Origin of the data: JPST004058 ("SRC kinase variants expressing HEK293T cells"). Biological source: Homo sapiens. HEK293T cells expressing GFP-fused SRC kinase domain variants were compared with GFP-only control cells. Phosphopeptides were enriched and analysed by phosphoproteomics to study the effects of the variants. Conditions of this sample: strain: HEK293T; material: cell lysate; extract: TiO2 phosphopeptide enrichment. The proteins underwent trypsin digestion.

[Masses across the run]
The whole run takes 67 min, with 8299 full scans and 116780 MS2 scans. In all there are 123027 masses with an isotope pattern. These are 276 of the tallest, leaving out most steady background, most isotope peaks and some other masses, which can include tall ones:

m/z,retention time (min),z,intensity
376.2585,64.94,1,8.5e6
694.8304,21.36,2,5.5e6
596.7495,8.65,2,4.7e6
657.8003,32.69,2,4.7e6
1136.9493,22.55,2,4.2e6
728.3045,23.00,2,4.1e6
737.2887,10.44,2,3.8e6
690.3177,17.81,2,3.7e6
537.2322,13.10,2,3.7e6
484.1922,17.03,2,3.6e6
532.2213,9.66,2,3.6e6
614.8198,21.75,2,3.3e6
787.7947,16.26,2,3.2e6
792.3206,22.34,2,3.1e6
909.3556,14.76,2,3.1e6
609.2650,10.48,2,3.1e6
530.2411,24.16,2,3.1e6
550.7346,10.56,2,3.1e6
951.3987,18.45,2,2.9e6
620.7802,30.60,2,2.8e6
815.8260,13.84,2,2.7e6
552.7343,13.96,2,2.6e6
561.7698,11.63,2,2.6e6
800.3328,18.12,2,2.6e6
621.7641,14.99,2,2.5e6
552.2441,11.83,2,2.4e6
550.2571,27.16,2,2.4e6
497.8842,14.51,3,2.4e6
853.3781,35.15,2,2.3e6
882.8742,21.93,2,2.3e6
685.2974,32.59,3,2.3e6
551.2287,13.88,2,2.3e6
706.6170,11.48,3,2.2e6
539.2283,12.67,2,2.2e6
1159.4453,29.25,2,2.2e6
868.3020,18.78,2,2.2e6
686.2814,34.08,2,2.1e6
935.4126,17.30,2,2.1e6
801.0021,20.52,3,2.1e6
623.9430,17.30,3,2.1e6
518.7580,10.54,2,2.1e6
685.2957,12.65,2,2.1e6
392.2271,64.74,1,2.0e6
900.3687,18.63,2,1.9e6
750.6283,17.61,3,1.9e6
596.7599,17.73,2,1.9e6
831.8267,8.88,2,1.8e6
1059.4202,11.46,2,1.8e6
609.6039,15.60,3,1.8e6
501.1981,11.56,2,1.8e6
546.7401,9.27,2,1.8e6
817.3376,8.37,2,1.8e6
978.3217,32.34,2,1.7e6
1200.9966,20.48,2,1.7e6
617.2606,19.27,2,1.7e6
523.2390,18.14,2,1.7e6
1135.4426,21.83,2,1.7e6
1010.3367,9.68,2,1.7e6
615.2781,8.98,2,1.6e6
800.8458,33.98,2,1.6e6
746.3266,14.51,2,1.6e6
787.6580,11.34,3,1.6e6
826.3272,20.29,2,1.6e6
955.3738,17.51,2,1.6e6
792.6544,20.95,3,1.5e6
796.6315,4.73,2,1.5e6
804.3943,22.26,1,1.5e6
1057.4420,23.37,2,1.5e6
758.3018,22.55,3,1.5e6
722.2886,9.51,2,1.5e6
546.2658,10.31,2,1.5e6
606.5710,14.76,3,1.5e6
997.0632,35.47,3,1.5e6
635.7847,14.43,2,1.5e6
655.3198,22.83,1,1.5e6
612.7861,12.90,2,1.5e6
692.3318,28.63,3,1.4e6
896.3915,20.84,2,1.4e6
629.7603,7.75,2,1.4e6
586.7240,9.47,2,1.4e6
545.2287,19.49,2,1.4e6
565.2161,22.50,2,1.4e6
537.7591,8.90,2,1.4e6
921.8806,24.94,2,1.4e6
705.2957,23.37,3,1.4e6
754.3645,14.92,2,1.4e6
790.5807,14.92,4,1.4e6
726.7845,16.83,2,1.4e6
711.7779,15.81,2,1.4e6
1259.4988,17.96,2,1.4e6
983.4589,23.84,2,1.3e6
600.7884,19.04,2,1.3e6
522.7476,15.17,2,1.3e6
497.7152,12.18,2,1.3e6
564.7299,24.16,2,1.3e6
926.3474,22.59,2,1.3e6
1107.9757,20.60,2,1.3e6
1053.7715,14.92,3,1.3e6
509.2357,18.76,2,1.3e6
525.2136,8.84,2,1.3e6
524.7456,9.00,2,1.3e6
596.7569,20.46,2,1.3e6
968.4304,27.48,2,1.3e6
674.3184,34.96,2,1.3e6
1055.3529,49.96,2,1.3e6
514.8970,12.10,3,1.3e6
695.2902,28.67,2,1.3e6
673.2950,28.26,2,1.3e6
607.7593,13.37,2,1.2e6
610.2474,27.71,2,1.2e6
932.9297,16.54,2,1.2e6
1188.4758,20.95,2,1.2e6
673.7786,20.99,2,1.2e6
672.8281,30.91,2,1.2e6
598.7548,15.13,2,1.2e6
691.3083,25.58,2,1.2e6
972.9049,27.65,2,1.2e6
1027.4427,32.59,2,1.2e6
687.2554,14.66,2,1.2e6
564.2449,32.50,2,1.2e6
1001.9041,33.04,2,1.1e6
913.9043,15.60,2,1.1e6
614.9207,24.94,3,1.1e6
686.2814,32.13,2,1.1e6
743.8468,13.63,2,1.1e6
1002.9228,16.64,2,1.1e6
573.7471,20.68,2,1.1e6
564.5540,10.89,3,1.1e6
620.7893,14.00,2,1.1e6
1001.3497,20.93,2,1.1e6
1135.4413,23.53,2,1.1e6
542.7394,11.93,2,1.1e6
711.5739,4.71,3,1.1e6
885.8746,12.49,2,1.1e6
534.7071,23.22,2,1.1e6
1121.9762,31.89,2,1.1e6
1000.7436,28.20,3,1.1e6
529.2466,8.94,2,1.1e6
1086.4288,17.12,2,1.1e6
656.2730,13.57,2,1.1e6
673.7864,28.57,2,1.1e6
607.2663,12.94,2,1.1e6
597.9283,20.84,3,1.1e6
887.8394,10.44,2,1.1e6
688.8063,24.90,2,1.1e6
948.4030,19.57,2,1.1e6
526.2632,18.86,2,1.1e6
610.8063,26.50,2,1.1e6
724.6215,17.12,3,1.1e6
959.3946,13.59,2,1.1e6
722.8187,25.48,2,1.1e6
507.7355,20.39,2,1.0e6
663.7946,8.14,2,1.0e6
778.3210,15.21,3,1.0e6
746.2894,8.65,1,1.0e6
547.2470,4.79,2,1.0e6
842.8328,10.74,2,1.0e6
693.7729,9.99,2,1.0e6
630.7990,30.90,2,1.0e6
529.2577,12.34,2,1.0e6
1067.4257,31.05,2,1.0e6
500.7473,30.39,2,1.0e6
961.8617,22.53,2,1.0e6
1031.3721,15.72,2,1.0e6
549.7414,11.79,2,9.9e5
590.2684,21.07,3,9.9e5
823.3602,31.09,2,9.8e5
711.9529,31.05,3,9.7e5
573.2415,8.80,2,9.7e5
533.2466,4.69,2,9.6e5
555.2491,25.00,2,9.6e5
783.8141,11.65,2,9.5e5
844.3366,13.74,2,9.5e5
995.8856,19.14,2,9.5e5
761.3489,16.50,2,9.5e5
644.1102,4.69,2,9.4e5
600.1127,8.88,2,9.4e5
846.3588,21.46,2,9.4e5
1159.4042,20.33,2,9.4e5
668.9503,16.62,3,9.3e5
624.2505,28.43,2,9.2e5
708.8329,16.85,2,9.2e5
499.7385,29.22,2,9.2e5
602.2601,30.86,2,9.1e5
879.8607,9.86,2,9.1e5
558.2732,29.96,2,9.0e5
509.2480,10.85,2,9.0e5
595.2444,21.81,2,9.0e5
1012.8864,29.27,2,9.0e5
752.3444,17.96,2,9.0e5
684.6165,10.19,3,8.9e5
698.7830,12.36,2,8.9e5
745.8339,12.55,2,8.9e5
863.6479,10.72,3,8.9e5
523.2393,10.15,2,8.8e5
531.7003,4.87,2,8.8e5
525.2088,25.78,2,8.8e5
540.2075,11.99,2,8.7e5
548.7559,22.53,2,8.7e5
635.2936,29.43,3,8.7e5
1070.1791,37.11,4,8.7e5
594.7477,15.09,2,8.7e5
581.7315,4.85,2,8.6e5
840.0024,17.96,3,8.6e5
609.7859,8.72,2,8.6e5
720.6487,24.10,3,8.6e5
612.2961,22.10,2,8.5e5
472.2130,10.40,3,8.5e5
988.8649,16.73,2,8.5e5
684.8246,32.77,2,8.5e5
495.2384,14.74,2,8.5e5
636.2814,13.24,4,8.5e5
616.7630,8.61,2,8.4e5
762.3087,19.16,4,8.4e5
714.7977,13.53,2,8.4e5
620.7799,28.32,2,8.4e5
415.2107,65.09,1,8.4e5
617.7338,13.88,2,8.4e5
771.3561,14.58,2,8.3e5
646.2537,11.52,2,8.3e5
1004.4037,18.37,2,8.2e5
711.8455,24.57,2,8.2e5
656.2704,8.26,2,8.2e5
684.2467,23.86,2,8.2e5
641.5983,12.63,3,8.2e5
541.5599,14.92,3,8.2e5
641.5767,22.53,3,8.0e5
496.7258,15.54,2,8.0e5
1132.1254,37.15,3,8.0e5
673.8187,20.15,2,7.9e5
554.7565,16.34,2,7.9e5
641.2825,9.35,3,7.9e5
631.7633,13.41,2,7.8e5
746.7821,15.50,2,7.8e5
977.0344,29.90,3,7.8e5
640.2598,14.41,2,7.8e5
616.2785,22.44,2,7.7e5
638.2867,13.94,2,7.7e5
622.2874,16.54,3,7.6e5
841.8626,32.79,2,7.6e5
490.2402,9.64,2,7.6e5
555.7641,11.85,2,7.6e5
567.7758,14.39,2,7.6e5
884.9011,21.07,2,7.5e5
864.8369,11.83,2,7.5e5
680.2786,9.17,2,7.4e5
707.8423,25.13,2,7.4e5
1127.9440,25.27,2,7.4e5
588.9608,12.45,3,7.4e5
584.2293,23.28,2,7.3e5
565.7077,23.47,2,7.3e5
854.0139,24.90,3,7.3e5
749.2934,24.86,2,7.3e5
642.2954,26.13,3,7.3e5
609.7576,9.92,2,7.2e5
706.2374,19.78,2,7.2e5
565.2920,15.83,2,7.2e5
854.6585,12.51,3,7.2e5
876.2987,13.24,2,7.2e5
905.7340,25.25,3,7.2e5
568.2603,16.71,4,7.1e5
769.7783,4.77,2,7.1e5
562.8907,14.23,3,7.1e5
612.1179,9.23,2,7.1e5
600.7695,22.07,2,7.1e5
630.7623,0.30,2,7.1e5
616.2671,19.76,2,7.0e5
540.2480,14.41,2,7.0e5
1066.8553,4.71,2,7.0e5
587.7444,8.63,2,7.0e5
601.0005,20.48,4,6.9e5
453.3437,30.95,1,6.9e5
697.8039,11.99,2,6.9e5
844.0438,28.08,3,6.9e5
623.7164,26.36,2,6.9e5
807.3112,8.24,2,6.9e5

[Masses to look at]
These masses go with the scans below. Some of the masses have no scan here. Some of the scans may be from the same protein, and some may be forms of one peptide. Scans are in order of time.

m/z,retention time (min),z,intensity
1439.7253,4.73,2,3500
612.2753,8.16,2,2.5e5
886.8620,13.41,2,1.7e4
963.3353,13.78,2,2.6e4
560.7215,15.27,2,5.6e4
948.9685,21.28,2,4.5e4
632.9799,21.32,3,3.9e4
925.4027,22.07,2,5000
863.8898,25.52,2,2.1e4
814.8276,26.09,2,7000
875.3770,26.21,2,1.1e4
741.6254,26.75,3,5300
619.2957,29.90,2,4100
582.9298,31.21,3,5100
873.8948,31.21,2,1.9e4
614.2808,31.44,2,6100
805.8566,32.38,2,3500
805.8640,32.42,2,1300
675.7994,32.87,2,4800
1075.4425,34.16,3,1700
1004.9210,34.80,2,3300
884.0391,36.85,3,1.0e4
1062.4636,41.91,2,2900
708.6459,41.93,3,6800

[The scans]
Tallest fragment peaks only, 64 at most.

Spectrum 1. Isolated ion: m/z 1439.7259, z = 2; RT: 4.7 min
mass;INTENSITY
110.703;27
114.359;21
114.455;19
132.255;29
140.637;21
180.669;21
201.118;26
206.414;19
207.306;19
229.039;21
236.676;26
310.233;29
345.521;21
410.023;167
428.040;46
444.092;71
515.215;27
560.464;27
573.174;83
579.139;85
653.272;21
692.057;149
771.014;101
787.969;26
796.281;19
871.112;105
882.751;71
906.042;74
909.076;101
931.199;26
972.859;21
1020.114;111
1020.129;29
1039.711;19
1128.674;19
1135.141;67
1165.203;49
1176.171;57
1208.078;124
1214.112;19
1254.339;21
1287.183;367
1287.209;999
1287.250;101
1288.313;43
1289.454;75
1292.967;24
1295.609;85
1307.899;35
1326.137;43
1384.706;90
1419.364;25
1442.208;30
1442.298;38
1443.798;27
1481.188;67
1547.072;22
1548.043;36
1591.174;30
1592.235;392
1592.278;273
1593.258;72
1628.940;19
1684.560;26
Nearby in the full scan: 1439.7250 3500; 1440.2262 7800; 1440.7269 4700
Match: KSTGFETLVVTSEDGIT[Phospho]KIMFNRPK (0.35) / KS[Phospho]TGFETLVVTSEDGITKIMFNRPK (0.10) / KSTGFETLVVTS[Phospho]EDGITKIMFNRPK (0.05)
Source protein: Enoyl-CoA delta isomerase 2 (ECI2, O75521), if the peptide is right
Fragment ions (best match):
| m/z | ion |
|---|---|
| 1384.706 | y11 |

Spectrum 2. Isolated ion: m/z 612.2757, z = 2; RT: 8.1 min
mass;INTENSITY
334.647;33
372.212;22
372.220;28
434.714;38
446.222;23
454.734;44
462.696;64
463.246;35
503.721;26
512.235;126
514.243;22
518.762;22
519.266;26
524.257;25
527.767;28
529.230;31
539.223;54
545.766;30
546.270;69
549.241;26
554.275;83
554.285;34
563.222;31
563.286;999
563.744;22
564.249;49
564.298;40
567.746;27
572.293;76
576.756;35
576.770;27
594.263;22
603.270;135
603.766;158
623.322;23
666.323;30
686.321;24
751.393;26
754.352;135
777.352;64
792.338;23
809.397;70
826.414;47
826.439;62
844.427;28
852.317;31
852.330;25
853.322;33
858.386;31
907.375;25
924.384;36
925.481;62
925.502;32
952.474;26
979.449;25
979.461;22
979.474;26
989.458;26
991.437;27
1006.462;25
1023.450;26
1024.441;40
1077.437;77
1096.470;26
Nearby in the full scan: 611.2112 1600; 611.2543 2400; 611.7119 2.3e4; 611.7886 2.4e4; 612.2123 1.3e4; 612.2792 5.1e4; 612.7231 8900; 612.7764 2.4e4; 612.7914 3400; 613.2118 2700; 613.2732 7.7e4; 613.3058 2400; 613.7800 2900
Match: AEVDNRS[Phospho]PQK (0.99)
Source protein: ORC ubiquitin ligase 1 (OBI1, Q5W0B1)
Fragment ions:
| m/z | ion |
|---|---|
| 563.286 | p-H3PO4++ |
| 603.766 | p-NH3++ |
| 603.270 | p-H2O++ |
| 754.352 | b7-H3PO4 |
| 512.235 | y8++ |
| 1077.437 | b9 |
| 462.696 | y7++ |
| 925.481 | y8-H3PO4 |
| 539.223 | y4 |
| 826.414 | y7-H3PO4 |
| 924.384 | y7 |
| 576.756 | y9++ |
| 463.246 | y8-H3PO4++ |
| 334.647 | b6-NH3++ |
| 529.230 | b5 |
| 372.220 | y3 |
| 527.767 | y9-H3PO4++ |
| 567.746 | y9-H2O++ |
| 1023.450 | y8 |
| 503.721 | y8-NH3++ |
| 852.330 | b7 |
| 907.375 | y7-NH3 |
| 792.338 | y6-NH3 |
| 979.461 | b9-H3PO4 |

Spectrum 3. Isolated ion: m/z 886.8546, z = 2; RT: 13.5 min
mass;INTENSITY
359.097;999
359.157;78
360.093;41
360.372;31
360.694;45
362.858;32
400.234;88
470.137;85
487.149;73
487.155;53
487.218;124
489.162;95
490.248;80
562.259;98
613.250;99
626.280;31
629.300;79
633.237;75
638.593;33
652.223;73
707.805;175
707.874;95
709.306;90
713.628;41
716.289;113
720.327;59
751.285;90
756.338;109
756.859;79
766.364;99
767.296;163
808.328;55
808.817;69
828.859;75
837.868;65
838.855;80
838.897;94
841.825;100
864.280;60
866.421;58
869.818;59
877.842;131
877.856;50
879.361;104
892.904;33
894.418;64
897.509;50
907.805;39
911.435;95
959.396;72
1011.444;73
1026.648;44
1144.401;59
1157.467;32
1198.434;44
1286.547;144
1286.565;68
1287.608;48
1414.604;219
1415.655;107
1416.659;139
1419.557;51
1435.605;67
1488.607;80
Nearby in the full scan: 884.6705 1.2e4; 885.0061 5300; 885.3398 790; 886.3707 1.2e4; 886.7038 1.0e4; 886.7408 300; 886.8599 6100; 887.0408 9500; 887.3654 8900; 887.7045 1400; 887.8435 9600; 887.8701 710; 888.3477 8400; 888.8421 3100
Match: none found

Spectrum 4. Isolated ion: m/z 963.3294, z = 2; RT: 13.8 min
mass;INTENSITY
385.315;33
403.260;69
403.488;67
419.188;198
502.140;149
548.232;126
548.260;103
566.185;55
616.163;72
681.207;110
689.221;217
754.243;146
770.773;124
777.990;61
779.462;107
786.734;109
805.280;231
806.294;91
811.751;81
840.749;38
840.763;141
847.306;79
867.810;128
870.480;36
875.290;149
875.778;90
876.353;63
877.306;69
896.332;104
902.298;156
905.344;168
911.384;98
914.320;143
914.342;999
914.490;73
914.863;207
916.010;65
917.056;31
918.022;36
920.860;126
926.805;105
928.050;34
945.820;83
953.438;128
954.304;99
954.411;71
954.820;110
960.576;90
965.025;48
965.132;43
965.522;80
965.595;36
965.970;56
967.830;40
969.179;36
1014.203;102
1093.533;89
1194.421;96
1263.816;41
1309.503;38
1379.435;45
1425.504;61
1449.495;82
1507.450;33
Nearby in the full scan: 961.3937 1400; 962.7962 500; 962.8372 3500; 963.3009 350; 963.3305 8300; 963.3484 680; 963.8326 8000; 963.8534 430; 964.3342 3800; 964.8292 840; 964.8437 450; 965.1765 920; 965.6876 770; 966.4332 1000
Match: FAS[Phospho]DDEHDEHDENGATG (0.55)
Source protein: Lupus La protein (SSB, P05455), if the peptide is right
Fragment ions:
| m/z | ion |
|---|---|
| 914.342 | p-H3PO4++ |
| 805.280 | y15-H3PO4++ |
| 419.188 | y5 |
| 875.290 | b15++ |
| 754.243 | b12++ |
| 548.232 | y6 |
| 770.773 | y14++ |
| 954.820 | p-NH3++ |
| 954.304 | p-H2O++ |
| 616.163 | b5 |
| 1425.504 | y13 |
| 1507.450 | b12 |

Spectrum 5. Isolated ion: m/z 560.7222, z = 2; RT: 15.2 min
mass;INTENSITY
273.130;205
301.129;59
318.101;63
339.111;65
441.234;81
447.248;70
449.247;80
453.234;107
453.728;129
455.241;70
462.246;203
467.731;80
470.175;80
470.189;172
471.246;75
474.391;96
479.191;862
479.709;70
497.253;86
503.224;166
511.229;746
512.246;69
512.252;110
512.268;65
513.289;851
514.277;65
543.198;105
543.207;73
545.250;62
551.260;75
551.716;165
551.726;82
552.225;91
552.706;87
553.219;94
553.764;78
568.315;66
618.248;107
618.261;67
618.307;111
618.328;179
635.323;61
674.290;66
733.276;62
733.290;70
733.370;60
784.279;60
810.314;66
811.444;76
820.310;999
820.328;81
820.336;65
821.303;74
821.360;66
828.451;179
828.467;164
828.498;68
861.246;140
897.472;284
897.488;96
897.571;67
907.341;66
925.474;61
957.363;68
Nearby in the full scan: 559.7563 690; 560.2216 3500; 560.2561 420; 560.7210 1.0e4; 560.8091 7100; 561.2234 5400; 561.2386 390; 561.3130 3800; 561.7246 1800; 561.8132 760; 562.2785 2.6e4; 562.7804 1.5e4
Match: YHSDDY[Phospho]IK (0.99)
Source protein: Histone deacetylase 1 (HDAC1, Q13547)
Fragment ions:
| m/z | ion |
|---|---|
| 820.310 | y6 |
| 479.191 | y7++ |
| 273.130 | a2 |
| 470.189 | y7-H2O++ |
| 503.224 | y3 |
| 551.716 | p-H2O++ |
| 861.246 | b6 |
| 618.248 | y4 |
| 957.363 | y7 |
| 733.276 | y5 |
| 301.129 | b2 |

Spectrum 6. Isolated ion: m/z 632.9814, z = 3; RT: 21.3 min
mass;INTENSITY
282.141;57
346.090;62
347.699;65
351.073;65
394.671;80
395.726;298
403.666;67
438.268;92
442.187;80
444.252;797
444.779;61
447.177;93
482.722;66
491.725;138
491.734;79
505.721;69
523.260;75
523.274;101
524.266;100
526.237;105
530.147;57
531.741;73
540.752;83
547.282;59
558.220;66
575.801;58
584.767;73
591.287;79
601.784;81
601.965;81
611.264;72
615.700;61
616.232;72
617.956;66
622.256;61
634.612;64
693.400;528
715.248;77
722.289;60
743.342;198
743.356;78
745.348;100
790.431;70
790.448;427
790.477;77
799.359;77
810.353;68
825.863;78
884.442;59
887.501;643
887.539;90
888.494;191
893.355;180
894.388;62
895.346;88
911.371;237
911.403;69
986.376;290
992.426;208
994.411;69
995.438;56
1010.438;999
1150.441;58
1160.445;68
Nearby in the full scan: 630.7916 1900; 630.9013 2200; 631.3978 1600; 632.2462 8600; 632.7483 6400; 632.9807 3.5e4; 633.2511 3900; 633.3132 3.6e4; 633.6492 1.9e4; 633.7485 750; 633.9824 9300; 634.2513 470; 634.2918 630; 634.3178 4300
Match: NKPGPY[Phospho]SSVPPPSAPPPK (0.90)
Source protein: Nucleolar and coiled-body phosphoprotein 1 (NOLC1, Q14978)
Fragment ions:
| m/z | ion |
|---|---|
| 1010.438 | b9 |
| 444.252 | y9++ |
| 887.501 | y9 |
| 693.400 | y7 |
| 790.448 | y8 |
| 395.726 | y8++ |
| 911.371 | b8 |
| 992.426 | b9-H2O |
| 893.355 | b8-H2O |
| 447.177 | b8-H2O++ |
| 438.268 | y4 |
| 505.721 | b9++ |
| 403.666 | b7-H2O++ |

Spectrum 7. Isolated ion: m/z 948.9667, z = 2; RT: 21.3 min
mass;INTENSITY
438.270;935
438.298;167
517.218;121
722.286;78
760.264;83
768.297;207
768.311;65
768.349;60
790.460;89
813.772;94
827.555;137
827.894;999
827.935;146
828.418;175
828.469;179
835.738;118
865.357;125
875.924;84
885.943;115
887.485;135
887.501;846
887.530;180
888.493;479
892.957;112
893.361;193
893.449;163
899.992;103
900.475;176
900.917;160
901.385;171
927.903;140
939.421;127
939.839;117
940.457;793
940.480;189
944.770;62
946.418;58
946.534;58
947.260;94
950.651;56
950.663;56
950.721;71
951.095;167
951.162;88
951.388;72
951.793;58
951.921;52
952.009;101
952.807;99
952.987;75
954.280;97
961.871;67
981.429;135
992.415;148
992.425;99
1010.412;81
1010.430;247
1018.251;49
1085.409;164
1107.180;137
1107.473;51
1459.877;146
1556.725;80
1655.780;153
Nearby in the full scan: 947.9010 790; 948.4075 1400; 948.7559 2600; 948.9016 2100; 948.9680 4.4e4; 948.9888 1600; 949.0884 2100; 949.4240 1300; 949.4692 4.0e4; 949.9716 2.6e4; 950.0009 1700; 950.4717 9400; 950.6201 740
The same neutral mass as scan 6, at another charge and at about the same time. Recurring here: that scan's b9, y4, y8 and y9.
Match: NKPGPY[Phospho]SSVPPPSAPPPK (0.80) / NKPGPYS[Phospho]SVPPPSAPPPK (0.05)
Source protein: Nucleolar and coiled-body phosphoprotein 1 (NOLC1, Q14978)
Fragment ions (best match):
| m/z | ion |
|---|---|
| 827.894 | y16++ |
| 438.270 | y4 |
| 887.501 | y9 |
| 940.457 | p-NH3++ |
| 1010.430 | b9 |
| 893.361 | b8-H2O |
| 899.992 | p-H3PO4++ |
| 992.425 | b9-H2O |
| 790.460 | y8 |
| 875.924 | b17++ |
| 1556.725 | b15 |
| 1107.473 | b10 |

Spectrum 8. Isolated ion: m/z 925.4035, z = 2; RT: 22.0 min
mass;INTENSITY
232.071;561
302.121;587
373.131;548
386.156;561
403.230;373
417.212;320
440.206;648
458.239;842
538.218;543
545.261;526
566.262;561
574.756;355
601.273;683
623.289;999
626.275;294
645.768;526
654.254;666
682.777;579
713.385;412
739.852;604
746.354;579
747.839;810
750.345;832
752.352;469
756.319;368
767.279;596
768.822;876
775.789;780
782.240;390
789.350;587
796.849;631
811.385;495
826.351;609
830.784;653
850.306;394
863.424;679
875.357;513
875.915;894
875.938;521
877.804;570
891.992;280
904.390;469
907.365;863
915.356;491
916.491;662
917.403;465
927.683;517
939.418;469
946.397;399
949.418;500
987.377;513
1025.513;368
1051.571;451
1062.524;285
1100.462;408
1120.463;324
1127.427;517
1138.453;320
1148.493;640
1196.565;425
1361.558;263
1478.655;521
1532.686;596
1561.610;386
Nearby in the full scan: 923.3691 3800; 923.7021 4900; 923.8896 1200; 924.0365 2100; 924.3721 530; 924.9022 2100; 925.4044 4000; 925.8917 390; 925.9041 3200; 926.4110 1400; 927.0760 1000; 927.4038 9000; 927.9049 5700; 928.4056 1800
Match: GKETEY[Phospho]QALQETNMK (0.90)
Source protein: Thyroid receptor-interacting protein 11 (TRIP11, Q15643)
Fragment ions:
| m/z | ion |
|---|---|
| 750.345 | y6 |
| 863.424 | y7 |
| 545.261 | b5 |
| 987.377 | b8 |
| 1100.462 | b9 |
| 1062.524 | y9 |

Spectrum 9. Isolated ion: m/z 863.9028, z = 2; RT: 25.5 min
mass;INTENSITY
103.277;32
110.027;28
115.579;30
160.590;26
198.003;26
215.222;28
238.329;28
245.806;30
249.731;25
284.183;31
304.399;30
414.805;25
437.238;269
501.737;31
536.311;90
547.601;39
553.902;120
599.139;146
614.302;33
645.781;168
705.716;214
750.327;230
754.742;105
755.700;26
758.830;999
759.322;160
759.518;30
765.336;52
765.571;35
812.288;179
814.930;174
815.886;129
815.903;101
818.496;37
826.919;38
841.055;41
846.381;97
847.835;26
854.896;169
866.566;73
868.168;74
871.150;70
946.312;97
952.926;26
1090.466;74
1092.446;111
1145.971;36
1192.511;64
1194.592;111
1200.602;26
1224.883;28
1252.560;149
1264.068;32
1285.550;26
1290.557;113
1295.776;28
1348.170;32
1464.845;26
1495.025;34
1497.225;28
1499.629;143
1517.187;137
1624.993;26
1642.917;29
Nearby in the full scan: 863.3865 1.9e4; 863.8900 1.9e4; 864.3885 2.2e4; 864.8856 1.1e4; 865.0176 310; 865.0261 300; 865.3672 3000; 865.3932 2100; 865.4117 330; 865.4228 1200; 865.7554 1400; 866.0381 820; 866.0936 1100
Match: no peptide assigned

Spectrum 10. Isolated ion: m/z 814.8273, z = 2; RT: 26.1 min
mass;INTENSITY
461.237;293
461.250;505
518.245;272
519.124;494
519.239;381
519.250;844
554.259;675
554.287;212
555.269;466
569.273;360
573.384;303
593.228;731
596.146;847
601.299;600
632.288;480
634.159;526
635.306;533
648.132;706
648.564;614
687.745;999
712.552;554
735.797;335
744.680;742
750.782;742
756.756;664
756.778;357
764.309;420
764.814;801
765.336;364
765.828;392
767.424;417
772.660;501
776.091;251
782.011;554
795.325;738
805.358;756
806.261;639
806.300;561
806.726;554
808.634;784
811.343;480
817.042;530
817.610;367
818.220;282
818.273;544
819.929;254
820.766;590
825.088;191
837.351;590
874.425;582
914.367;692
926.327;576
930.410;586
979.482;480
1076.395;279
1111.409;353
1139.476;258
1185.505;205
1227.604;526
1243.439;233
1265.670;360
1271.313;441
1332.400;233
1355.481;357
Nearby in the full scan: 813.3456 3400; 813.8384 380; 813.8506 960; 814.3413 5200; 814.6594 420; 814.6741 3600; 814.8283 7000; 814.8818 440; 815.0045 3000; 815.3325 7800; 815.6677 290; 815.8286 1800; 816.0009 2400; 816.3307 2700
Match: KFYDY[Phospho]EANMPDR (0.75) / KFY[Phospho]DYEANMPDR (0.10)
Source protein: Uncharacterized protein NKAPD1 (NKAPD1, Q6ZUT1)
Fragment ions (best match):
| m/z | ion |
|---|---|
| 750.782 | y11++ |
| 554.259 | b4 |
| 926.327 | b6 |
| 806.300 | p-NH3++ |
| 632.288 | y5 |
| 765.828 | p-H3PO4++ |
| 1111.409 | b8 |
| 518.245 | y4 |

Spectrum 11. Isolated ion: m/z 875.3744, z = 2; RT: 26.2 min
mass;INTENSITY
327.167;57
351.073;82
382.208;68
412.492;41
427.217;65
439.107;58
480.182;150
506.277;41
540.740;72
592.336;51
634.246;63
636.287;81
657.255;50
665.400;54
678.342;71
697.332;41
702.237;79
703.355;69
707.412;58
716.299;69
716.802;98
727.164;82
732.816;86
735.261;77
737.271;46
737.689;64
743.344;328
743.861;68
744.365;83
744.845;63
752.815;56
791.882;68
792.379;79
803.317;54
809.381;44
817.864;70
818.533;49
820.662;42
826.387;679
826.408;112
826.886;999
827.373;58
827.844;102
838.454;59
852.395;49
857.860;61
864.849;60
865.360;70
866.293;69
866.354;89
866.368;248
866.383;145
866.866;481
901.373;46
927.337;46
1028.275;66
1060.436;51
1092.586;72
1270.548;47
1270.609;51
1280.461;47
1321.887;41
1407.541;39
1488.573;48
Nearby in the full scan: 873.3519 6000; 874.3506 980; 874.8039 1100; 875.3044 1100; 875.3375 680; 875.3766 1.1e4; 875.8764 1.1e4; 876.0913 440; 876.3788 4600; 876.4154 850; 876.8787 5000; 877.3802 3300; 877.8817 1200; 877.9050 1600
Match: S[Phospho]PSKPLPEVTDEY[Phospho]K (0.85)
Source protein: Lupus La protein (SSB, P05455)
Fragment ions:
| m/z | ion |
|---|---|
| 826.886 | p-H3PO4++ isotope |
| 826.387 | p-H3PO4++ |
| 866.866 | p-NH3++ |
| 743.344 | y12++ |
| 866.368 | p-H2O++ |
| 480.182 | b4 |
| 792.379 | y13++ isotope |
| 735.261 | y5 |
| 382.208 | b4-H3PO4 |
| 791.882 | y13++ |
| 427.217 | int(PEVT) |
| 592.336 | b6-H3PO4 |
| 1060.436 | y8 |
| 1270.548 | y10 |

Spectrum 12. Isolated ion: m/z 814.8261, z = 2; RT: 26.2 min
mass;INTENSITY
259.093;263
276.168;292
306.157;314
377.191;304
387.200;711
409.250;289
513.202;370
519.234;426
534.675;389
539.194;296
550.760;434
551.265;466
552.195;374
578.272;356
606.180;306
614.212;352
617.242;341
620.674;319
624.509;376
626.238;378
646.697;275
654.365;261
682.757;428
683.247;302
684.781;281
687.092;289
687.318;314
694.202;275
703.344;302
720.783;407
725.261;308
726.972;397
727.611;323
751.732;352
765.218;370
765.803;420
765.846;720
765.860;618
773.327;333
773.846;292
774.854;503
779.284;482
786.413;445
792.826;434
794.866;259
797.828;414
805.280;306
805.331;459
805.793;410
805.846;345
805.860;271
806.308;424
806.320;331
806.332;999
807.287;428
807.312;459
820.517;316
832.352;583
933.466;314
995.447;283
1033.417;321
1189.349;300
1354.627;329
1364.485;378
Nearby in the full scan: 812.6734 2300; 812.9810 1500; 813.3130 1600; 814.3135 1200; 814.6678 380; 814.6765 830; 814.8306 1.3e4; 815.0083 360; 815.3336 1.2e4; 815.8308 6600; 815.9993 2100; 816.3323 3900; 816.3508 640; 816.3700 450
Match: KFY[Phospho]DYEANMPDR (0.45) / KFYDY[Phospho]EANMPDR (0.40)
Source protein: Uncharacterized protein NKAPD1 (NKAPD1, Q6ZUT1)
Fragment ions (best match):
| m/z | ion |
|---|---|
| 765.846 | p-H3PO4++ |
| 387.200 | y3 |
| 832.352 | y7 |
| 779.284 | b5-H2O |
| 806.308 | p-NH3++ |
| 276.168 | b2 |

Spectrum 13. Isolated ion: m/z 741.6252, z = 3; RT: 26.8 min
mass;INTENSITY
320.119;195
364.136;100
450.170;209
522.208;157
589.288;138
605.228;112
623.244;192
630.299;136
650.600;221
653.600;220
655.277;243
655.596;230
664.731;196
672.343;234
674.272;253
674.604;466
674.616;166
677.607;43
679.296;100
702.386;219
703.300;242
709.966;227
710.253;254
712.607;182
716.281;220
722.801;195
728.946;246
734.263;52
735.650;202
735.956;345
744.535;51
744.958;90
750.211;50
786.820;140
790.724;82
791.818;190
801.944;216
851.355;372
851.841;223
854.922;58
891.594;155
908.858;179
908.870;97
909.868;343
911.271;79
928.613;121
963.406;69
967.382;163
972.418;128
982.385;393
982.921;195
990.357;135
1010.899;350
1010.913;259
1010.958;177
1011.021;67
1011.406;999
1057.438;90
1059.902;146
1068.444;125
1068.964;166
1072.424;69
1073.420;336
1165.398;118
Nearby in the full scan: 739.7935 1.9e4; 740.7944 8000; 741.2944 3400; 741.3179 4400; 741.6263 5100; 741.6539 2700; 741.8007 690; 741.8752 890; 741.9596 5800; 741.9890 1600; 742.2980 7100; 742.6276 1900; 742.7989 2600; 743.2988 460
Match: SDGFDEESQRY[Phospho]Y[Phospho]WRPK (0.90)
Source protein: Uncharacterized protein NKAPD1 (NKAPD1, Q6ZUT1)
Fragment ions:
| m/z | ion |
|---|---|
| 674.604 | y14+++ isotope |
| 982.385 | y13++ |
| 851.355 | y11++ |
| 1010.899 | y14++ |
| 735.956 | p-NH3+++ |
| 674.272 | y14+++ |
| 908.858 | y12++ |
| 1059.902 | y15-NH3++ |
| 786.820 | y10++ |
| 990.357 | b14++ |
| 1072.424 | y6 |

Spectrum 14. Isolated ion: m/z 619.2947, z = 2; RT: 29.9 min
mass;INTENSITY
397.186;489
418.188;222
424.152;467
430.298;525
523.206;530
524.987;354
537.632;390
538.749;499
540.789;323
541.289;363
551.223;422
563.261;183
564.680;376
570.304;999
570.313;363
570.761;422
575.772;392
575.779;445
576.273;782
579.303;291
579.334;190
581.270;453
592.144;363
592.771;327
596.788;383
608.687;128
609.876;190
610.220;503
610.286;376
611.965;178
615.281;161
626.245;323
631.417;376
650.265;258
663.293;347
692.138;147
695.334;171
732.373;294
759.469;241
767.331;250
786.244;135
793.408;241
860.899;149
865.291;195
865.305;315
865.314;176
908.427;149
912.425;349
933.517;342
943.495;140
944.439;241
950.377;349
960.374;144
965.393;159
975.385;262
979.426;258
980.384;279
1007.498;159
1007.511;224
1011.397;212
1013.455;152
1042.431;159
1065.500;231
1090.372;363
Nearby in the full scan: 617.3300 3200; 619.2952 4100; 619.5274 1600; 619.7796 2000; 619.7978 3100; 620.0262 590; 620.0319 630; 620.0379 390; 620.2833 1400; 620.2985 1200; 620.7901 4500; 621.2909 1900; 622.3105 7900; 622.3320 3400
Match: S[Phospho]HSSESLGILK (0.85)
Source protein: NGFI-A-binding protein 1 (NAB1, Q13506)
Fragment ions:
| m/z | ion |
|---|---|
| 570.304 | p-H3PO4++ |
| 430.298 | y4 |
| 424.152 | b8-H2O++ |
| 610.286 | p-H2O++ |
| 933.517 | y9 |
| 865.305 | b8 |
| 767.331 | b8-H3PO4 |
| 759.469 | y7 |
| 960.374 | b9-H2O |

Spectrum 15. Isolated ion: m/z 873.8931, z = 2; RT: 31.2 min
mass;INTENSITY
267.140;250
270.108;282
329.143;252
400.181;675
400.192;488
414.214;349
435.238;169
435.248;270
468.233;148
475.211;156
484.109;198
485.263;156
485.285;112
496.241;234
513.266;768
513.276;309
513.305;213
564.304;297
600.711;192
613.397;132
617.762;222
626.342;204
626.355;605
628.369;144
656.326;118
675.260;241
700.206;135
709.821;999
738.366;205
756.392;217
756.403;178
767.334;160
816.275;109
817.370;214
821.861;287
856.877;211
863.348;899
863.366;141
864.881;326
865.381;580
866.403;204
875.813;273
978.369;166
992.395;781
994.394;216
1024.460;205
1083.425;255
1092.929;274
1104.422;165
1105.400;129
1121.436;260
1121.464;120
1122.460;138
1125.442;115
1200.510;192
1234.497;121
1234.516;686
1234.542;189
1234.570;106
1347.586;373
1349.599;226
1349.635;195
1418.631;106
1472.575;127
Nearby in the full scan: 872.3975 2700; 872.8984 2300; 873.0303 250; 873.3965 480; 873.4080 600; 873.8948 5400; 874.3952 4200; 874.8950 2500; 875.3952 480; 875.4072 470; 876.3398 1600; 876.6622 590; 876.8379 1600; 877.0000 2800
Match: NVDAILEEY[Phospho]ANC[Carbamidomethyl]KK (0.99)
Source protein: Mortality factor 4-like protein 2 (MORF4L2, Q15014)
Fragment ions:
| m/z | ion |
|---|---|
| 709.821 | y11++ |
| 863.348 | y6 |
| 992.395 | y7 |
| 513.266 | b5 |
| 1234.516 | y9 |
| 400.181 | b4 |
| 626.355 | b6 |
| 865.381 | p-NH3++ |
| 1347.586 | y10 |
| 864.881 | p-H2O++ |
| 1121.436 | y8 |
| 329.143 | b3 |
| 496.241 | b5-NH3 |
| 617.762 | y9++ |
| 738.366 | b7-NH3 |
| 435.238 | y3 |
| 767.334 | y12++ |
| 485.263 | int(ILEE) |
| 1472.575 | b12 |
| 1418.631 | y11 |

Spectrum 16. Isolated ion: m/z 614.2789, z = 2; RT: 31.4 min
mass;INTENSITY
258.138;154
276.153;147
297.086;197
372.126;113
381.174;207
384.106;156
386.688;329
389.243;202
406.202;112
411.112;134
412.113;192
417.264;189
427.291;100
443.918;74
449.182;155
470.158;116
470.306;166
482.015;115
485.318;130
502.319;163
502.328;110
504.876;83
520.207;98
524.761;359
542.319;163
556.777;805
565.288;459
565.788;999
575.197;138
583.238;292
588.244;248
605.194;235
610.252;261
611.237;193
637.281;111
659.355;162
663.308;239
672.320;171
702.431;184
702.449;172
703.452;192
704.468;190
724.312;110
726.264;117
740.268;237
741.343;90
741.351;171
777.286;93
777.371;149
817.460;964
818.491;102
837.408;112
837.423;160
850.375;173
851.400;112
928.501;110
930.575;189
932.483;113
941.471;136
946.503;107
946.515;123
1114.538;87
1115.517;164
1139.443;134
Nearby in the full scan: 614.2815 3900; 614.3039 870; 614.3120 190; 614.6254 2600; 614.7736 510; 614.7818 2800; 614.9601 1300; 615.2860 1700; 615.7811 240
Match: S[Phospho]NEDSLILEK (0.99)
Source protein: PHD finger protein 14 (PHF14, O94880)
Fragment ions:
| m/z | ion |
|---|---|
| 817.460 | y7 |
| 565.288 | p-H3PO4++ |
| 389.243 | y3 |
| 702.431 | y6 |
| 258.138 | y2-H2O |
| 276.153 | y2 |
| 502.328 | y4 |
| 928.501 | y8-H2O |
| 946.503 | y8 |
| 741.343 | b7-H3PO4 |

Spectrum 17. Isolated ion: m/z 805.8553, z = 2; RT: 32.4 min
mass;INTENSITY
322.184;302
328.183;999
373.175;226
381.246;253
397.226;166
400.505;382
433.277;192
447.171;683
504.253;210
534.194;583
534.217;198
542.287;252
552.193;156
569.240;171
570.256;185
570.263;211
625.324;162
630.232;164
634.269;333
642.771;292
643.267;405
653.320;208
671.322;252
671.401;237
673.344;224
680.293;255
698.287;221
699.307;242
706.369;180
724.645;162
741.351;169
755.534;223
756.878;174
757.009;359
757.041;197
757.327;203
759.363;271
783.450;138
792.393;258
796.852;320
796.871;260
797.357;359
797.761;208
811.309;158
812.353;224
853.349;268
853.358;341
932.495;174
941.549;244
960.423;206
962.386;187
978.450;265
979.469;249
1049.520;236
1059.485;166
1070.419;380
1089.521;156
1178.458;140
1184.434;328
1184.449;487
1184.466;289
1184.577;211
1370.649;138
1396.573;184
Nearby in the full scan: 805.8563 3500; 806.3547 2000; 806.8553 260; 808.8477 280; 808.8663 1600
Match: VDLVDESGYVSGY[Phospho]K (0.98)
Source protein: Tubulin polymerization-promoting protein (TPPP, O94811)
Fragment ions:
| m/z | ion |
|---|---|
| 328.183 | b3 |
| 447.171 | y3 |
| 534.194 | y4 |
| 1184.449 | y10 |
| 797.357 | b8-H2O |
| 796.852 | p-H2O++ |
| 853.349 | y7 |
| 978.450 | b9 |
| 542.287 | b5 |
| 671.322 | b6 |
| 653.320 | b6-H2O |
| 960.423 | b9-H2O |
| 756.878 | p-H3PO4++ |
| 1059.485 | b10-H2O |

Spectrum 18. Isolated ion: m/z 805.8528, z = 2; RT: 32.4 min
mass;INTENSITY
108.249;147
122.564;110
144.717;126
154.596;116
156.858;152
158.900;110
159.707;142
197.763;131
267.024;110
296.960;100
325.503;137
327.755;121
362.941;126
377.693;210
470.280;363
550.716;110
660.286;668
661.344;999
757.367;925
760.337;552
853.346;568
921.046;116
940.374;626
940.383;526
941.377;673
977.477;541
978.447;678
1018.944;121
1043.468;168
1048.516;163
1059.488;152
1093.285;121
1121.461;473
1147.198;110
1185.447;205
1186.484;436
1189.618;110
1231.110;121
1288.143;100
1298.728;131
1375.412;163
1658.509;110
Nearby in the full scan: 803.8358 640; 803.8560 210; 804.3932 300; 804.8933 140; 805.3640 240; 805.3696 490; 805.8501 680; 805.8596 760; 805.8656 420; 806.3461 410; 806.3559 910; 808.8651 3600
Match: VDLVDESGYVSGY[Phospho]K (0.30) / VDLVDESGY[Phospho]VSGYK (0.25)
Source protein: Tubulin polymerization-promoting protein (TPPP, O94811), if the peptide is right
Fragment ions (best match):
| m/z | ion |
|---|---|
| 978.447 | b9 |
| 853.346 | y7 |
| 940.383 | y8 |
| 1059.488 | b10-H2O |

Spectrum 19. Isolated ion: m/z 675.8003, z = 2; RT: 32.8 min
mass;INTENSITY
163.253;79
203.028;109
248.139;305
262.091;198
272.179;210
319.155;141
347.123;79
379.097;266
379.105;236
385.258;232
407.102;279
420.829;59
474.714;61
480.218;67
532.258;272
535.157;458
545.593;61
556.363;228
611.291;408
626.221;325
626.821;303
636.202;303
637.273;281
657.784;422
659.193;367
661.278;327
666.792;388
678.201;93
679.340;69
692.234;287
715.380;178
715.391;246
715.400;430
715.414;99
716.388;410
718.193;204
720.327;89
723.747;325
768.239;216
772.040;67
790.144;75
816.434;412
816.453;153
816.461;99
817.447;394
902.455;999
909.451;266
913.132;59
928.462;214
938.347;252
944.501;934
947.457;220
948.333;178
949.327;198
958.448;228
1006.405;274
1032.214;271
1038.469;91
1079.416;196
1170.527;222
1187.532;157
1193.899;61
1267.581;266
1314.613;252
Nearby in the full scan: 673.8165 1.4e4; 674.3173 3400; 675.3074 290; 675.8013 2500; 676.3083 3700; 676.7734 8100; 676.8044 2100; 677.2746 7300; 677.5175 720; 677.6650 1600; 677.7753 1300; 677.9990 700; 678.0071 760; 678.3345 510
Match: YY[Phospho]QTC[Carbamidomethyl]GLLPR (0.75) / Y[Phospho]YQTC[Carbamidomethyl]GLLPR (0.20)
Source protein: Tonsoku-like protein (TONSL, Q96HA7)
Fragment ions (best match):
| m/z | ion |
|---|---|
| 944.501 | y8 |
| 535.157 | b3 |
| 816.434 | y7 |
| 666.792 | p-H2O++ |
| 626.821 | p-H3PO4++ |
| 636.202 | b4 |
| 407.102 | b2 |
| 715.391 | y6 |
| 379.105 | a2 |
| 385.258 | y3 |
| 949.327 | b7-NH3 |
| 1079.416 | b8 |
| 948.333 | b7-H2O |
| 1187.532 | y9 |

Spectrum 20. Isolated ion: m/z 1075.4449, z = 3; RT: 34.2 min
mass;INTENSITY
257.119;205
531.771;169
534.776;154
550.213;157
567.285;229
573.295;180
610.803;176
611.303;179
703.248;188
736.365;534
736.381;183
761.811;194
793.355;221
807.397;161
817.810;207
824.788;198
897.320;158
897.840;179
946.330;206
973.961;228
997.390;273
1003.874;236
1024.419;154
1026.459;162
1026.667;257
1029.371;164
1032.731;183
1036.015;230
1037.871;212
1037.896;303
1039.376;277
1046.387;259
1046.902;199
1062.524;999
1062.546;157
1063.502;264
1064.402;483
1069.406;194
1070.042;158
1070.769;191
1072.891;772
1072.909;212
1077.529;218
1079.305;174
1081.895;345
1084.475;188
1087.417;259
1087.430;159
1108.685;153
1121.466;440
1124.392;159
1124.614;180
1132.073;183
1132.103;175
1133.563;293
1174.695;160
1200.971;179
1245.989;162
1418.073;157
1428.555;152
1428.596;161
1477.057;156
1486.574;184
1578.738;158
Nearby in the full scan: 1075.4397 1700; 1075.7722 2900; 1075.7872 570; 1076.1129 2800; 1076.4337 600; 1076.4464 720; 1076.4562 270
Match: EEGAY[Phospho]ETGSGGAEEEAEDLSAPSAAYTAEPR (0.45) / EEGAYETGS[Phospho]GGAEEEAEDLSAPSAAYTAEPR (0.05) / EEGAYET[Phospho]GSGGAEEEAEDLSAPSAAYTAEPR (0.05)
Source protein: Hypermethylated in cancer 2 protein (HIC2, Q96JB3), if the peptide is right
Fragment ions (best match):
| m/z | ion |
|---|---|
| 1062.524 | y10 |
| 736.365 | y6 |
| 1133.563 | y11 |
| 567.285 | y11++ |
| 573.295 | y5 |
| 611.303 | y12++ isotope |
| 610.803 | y12++ |
| 531.771 | y10++ |
| 807.397 | y7 |

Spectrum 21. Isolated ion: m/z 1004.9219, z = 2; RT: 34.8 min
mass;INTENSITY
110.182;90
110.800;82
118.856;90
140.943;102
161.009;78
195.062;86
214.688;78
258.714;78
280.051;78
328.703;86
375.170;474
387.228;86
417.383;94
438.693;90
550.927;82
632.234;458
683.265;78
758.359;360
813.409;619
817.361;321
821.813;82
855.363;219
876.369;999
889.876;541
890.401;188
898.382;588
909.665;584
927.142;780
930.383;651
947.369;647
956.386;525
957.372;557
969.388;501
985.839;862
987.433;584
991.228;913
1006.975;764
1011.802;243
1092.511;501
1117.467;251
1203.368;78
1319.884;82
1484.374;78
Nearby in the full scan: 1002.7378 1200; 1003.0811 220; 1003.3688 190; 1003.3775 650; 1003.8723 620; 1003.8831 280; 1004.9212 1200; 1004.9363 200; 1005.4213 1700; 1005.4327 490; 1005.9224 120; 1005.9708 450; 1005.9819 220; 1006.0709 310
Match: TC[Carbamidomethyl]LLNETGDEPFQY[Phospho]KN (0.50)
Source protein: Glutamine synthetase (GLUL, P15104), if the peptide is right
Fragment ions:
| m/z | ion |
|---|---|
| 876.369 | y6 |
| 930.383 | b15-NH3++ |
| 375.170 | b3 |
| 632.234 | y4 |

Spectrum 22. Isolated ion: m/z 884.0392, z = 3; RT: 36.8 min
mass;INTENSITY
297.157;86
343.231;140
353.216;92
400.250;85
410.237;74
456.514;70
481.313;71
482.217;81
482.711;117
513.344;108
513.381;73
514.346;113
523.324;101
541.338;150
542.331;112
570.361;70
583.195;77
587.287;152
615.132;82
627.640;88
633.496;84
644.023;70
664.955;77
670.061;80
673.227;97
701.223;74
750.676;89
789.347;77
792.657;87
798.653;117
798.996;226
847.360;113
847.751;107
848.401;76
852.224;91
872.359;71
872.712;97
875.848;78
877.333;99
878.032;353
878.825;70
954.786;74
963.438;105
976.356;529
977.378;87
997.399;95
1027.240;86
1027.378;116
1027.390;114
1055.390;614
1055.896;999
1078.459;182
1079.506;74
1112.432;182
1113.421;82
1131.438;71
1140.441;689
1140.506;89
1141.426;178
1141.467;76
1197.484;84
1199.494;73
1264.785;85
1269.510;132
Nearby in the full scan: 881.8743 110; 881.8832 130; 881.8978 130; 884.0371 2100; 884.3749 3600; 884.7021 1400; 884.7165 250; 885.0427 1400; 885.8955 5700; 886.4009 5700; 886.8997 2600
Match: IGSLGLGTGEDDDY[Phospho]VDDFNSTSHR (0.90)
Source protein: Centrosomal protein 43 (CEP43, O95684)
Fragment ions:
| m/z | ion |
|---|---|
| 1055.896 | y18++ isotope |
| 1140.441 | y20++ |
| 1055.390 | y18++ |
| 976.356 | y16++ |
| 878.032 | p-H2O+++ |
| 1078.459 | y9 |
| 587.287 | y5 |
| 541.338 | b6 |
| 513.344 | a6 |
| 963.438 | y8 |
| 523.324 | b6-H2O |
| 353.216 | b4-H2O |
| 482.217 | y8++ |
| 848.401 | y7 |
| 410.237 | b5-H2O |
| 1131.438 | y20-H2O++ |

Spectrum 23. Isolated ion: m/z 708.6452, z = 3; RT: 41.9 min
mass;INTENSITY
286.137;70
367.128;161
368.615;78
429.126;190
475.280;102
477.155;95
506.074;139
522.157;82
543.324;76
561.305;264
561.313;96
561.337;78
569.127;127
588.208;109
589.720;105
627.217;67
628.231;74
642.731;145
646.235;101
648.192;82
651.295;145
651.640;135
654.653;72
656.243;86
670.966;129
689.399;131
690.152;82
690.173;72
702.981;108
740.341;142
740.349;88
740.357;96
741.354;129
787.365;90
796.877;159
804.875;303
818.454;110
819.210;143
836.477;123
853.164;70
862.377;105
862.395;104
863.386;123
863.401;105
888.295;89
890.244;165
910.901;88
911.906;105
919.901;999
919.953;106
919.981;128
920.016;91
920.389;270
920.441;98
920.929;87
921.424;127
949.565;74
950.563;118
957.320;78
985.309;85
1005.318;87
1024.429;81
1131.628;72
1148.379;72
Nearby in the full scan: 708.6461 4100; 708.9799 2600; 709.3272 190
Match: DGIDDESY[Phospho]EAIFKPVMSK (0.90)
Source protein: Histone deacetylase 1 (HDAC1, Q13547)
Fragment ions:
| m/z | ion |
|---|---|
| 919.901 | y15++ |
| 804.875 | y13++ |
| 561.305 | y5 |
| 651.295 | y16+++ |
| 689.399 | y6 |
| 836.477 | y7 |
| 818.454 | y7-H2O |
| 702.981 | p-NH3+++ |
| 862.395 | y14++ |
| 475.280 | y8++ |
| 740.349 | y12++ |
| 910.901 | y15-H2O++ |
| 949.565 | y8 |
| 1131.628 | y10-H2O |
| 286.137 | b3 |
| 627.217 | b6-H2O |

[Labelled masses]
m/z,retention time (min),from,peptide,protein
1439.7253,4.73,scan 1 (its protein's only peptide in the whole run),KSTGFETLVVTSEDGIT[Phospho]KIMFNRPK (only a guess),"ECI2, if the peptide is right (rests on one peptide)"
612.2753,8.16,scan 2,AEVDNRS[Phospho]PQK,OBI1
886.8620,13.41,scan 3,unlabelled,-
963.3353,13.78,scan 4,FAS[Phospho]DDEHDEHDENGATG (uncertain),"SSB, if the peptide is right"
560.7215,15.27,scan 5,YHSDDY[Phospho]IK,HDAC1
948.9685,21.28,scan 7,NKPGPY[Phospho]SSVPPPSAPPPK (site uncertain),NOLC1
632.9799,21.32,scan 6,NKPGPY[Phospho]SSVPPPSAPPPK,NOLC1
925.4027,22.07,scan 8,GKETEY[Phospho]QALQETNMK,TRIP11
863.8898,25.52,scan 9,unlabelled,-
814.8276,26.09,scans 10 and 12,KFYDY[Phospho]EANMPDR (site uncertain),NKAPD1
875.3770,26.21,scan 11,S[Phospho]PSKPLPEVTDEY[Phospho]K,SSB
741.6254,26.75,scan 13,SDGFDEESQRY[Phospho]Y[Phospho]WRPK,NKAPD1
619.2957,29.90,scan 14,S[Phospho]HSSESLGILK,NAB1
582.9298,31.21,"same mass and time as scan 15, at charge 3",NVDAILEEY[Phospho]ANC[Carbamidomethyl]KK,MORF4L2
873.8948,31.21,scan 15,NVDAILEEY[Phospho]ANC[Carbamidomethyl]KK,MORF4L2
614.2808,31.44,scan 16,S[Phospho]NEDSLILEK,PHF14
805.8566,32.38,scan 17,VDLVDESGYVSGY[Phospho]K,TPPP
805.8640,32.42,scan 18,VDLVDESGYVSGY[Phospho]K (only a guess),"TPPP, if the peptide is right"
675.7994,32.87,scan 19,YY[Phospho]QTC[Carbamidomethyl]GLLPR (site uncertain),TONSL
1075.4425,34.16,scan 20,EEGAY[Phospho]ETGSGGAEEEAEDLSAPSAAYTAEPR (only a guess),"HIC2, if the peptide is right"
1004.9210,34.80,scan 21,TC[Carbamidomethyl]LLNETGDEPFQY[Phospho]KN (uncertain),"GLUL, if the peptide is right"
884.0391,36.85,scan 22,IGSLGLGTGEDDDY[Phospho]VDDFNSTSHR,CEP43
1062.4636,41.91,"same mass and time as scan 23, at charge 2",DGIDDESY[Phospho]EAIFKPVMSK,HDAC1
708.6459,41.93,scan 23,DGIDDESY[Phospho]EAIFKPVMSK,HDAC1

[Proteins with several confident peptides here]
- Scans 5 and 23: 2 peptides of Histone deacetylase 1 (HDAC1, Q13547). These scans cover residues 67-74 and 230-247 of its 482 residues.
- Scans 10, 12 and 13: 2 peptides of Uncharacterized protein NKAPD1 (NKAPD1, Q6ZUT1). These scans cover residues 61-76 and 96-107 of its 292 residues.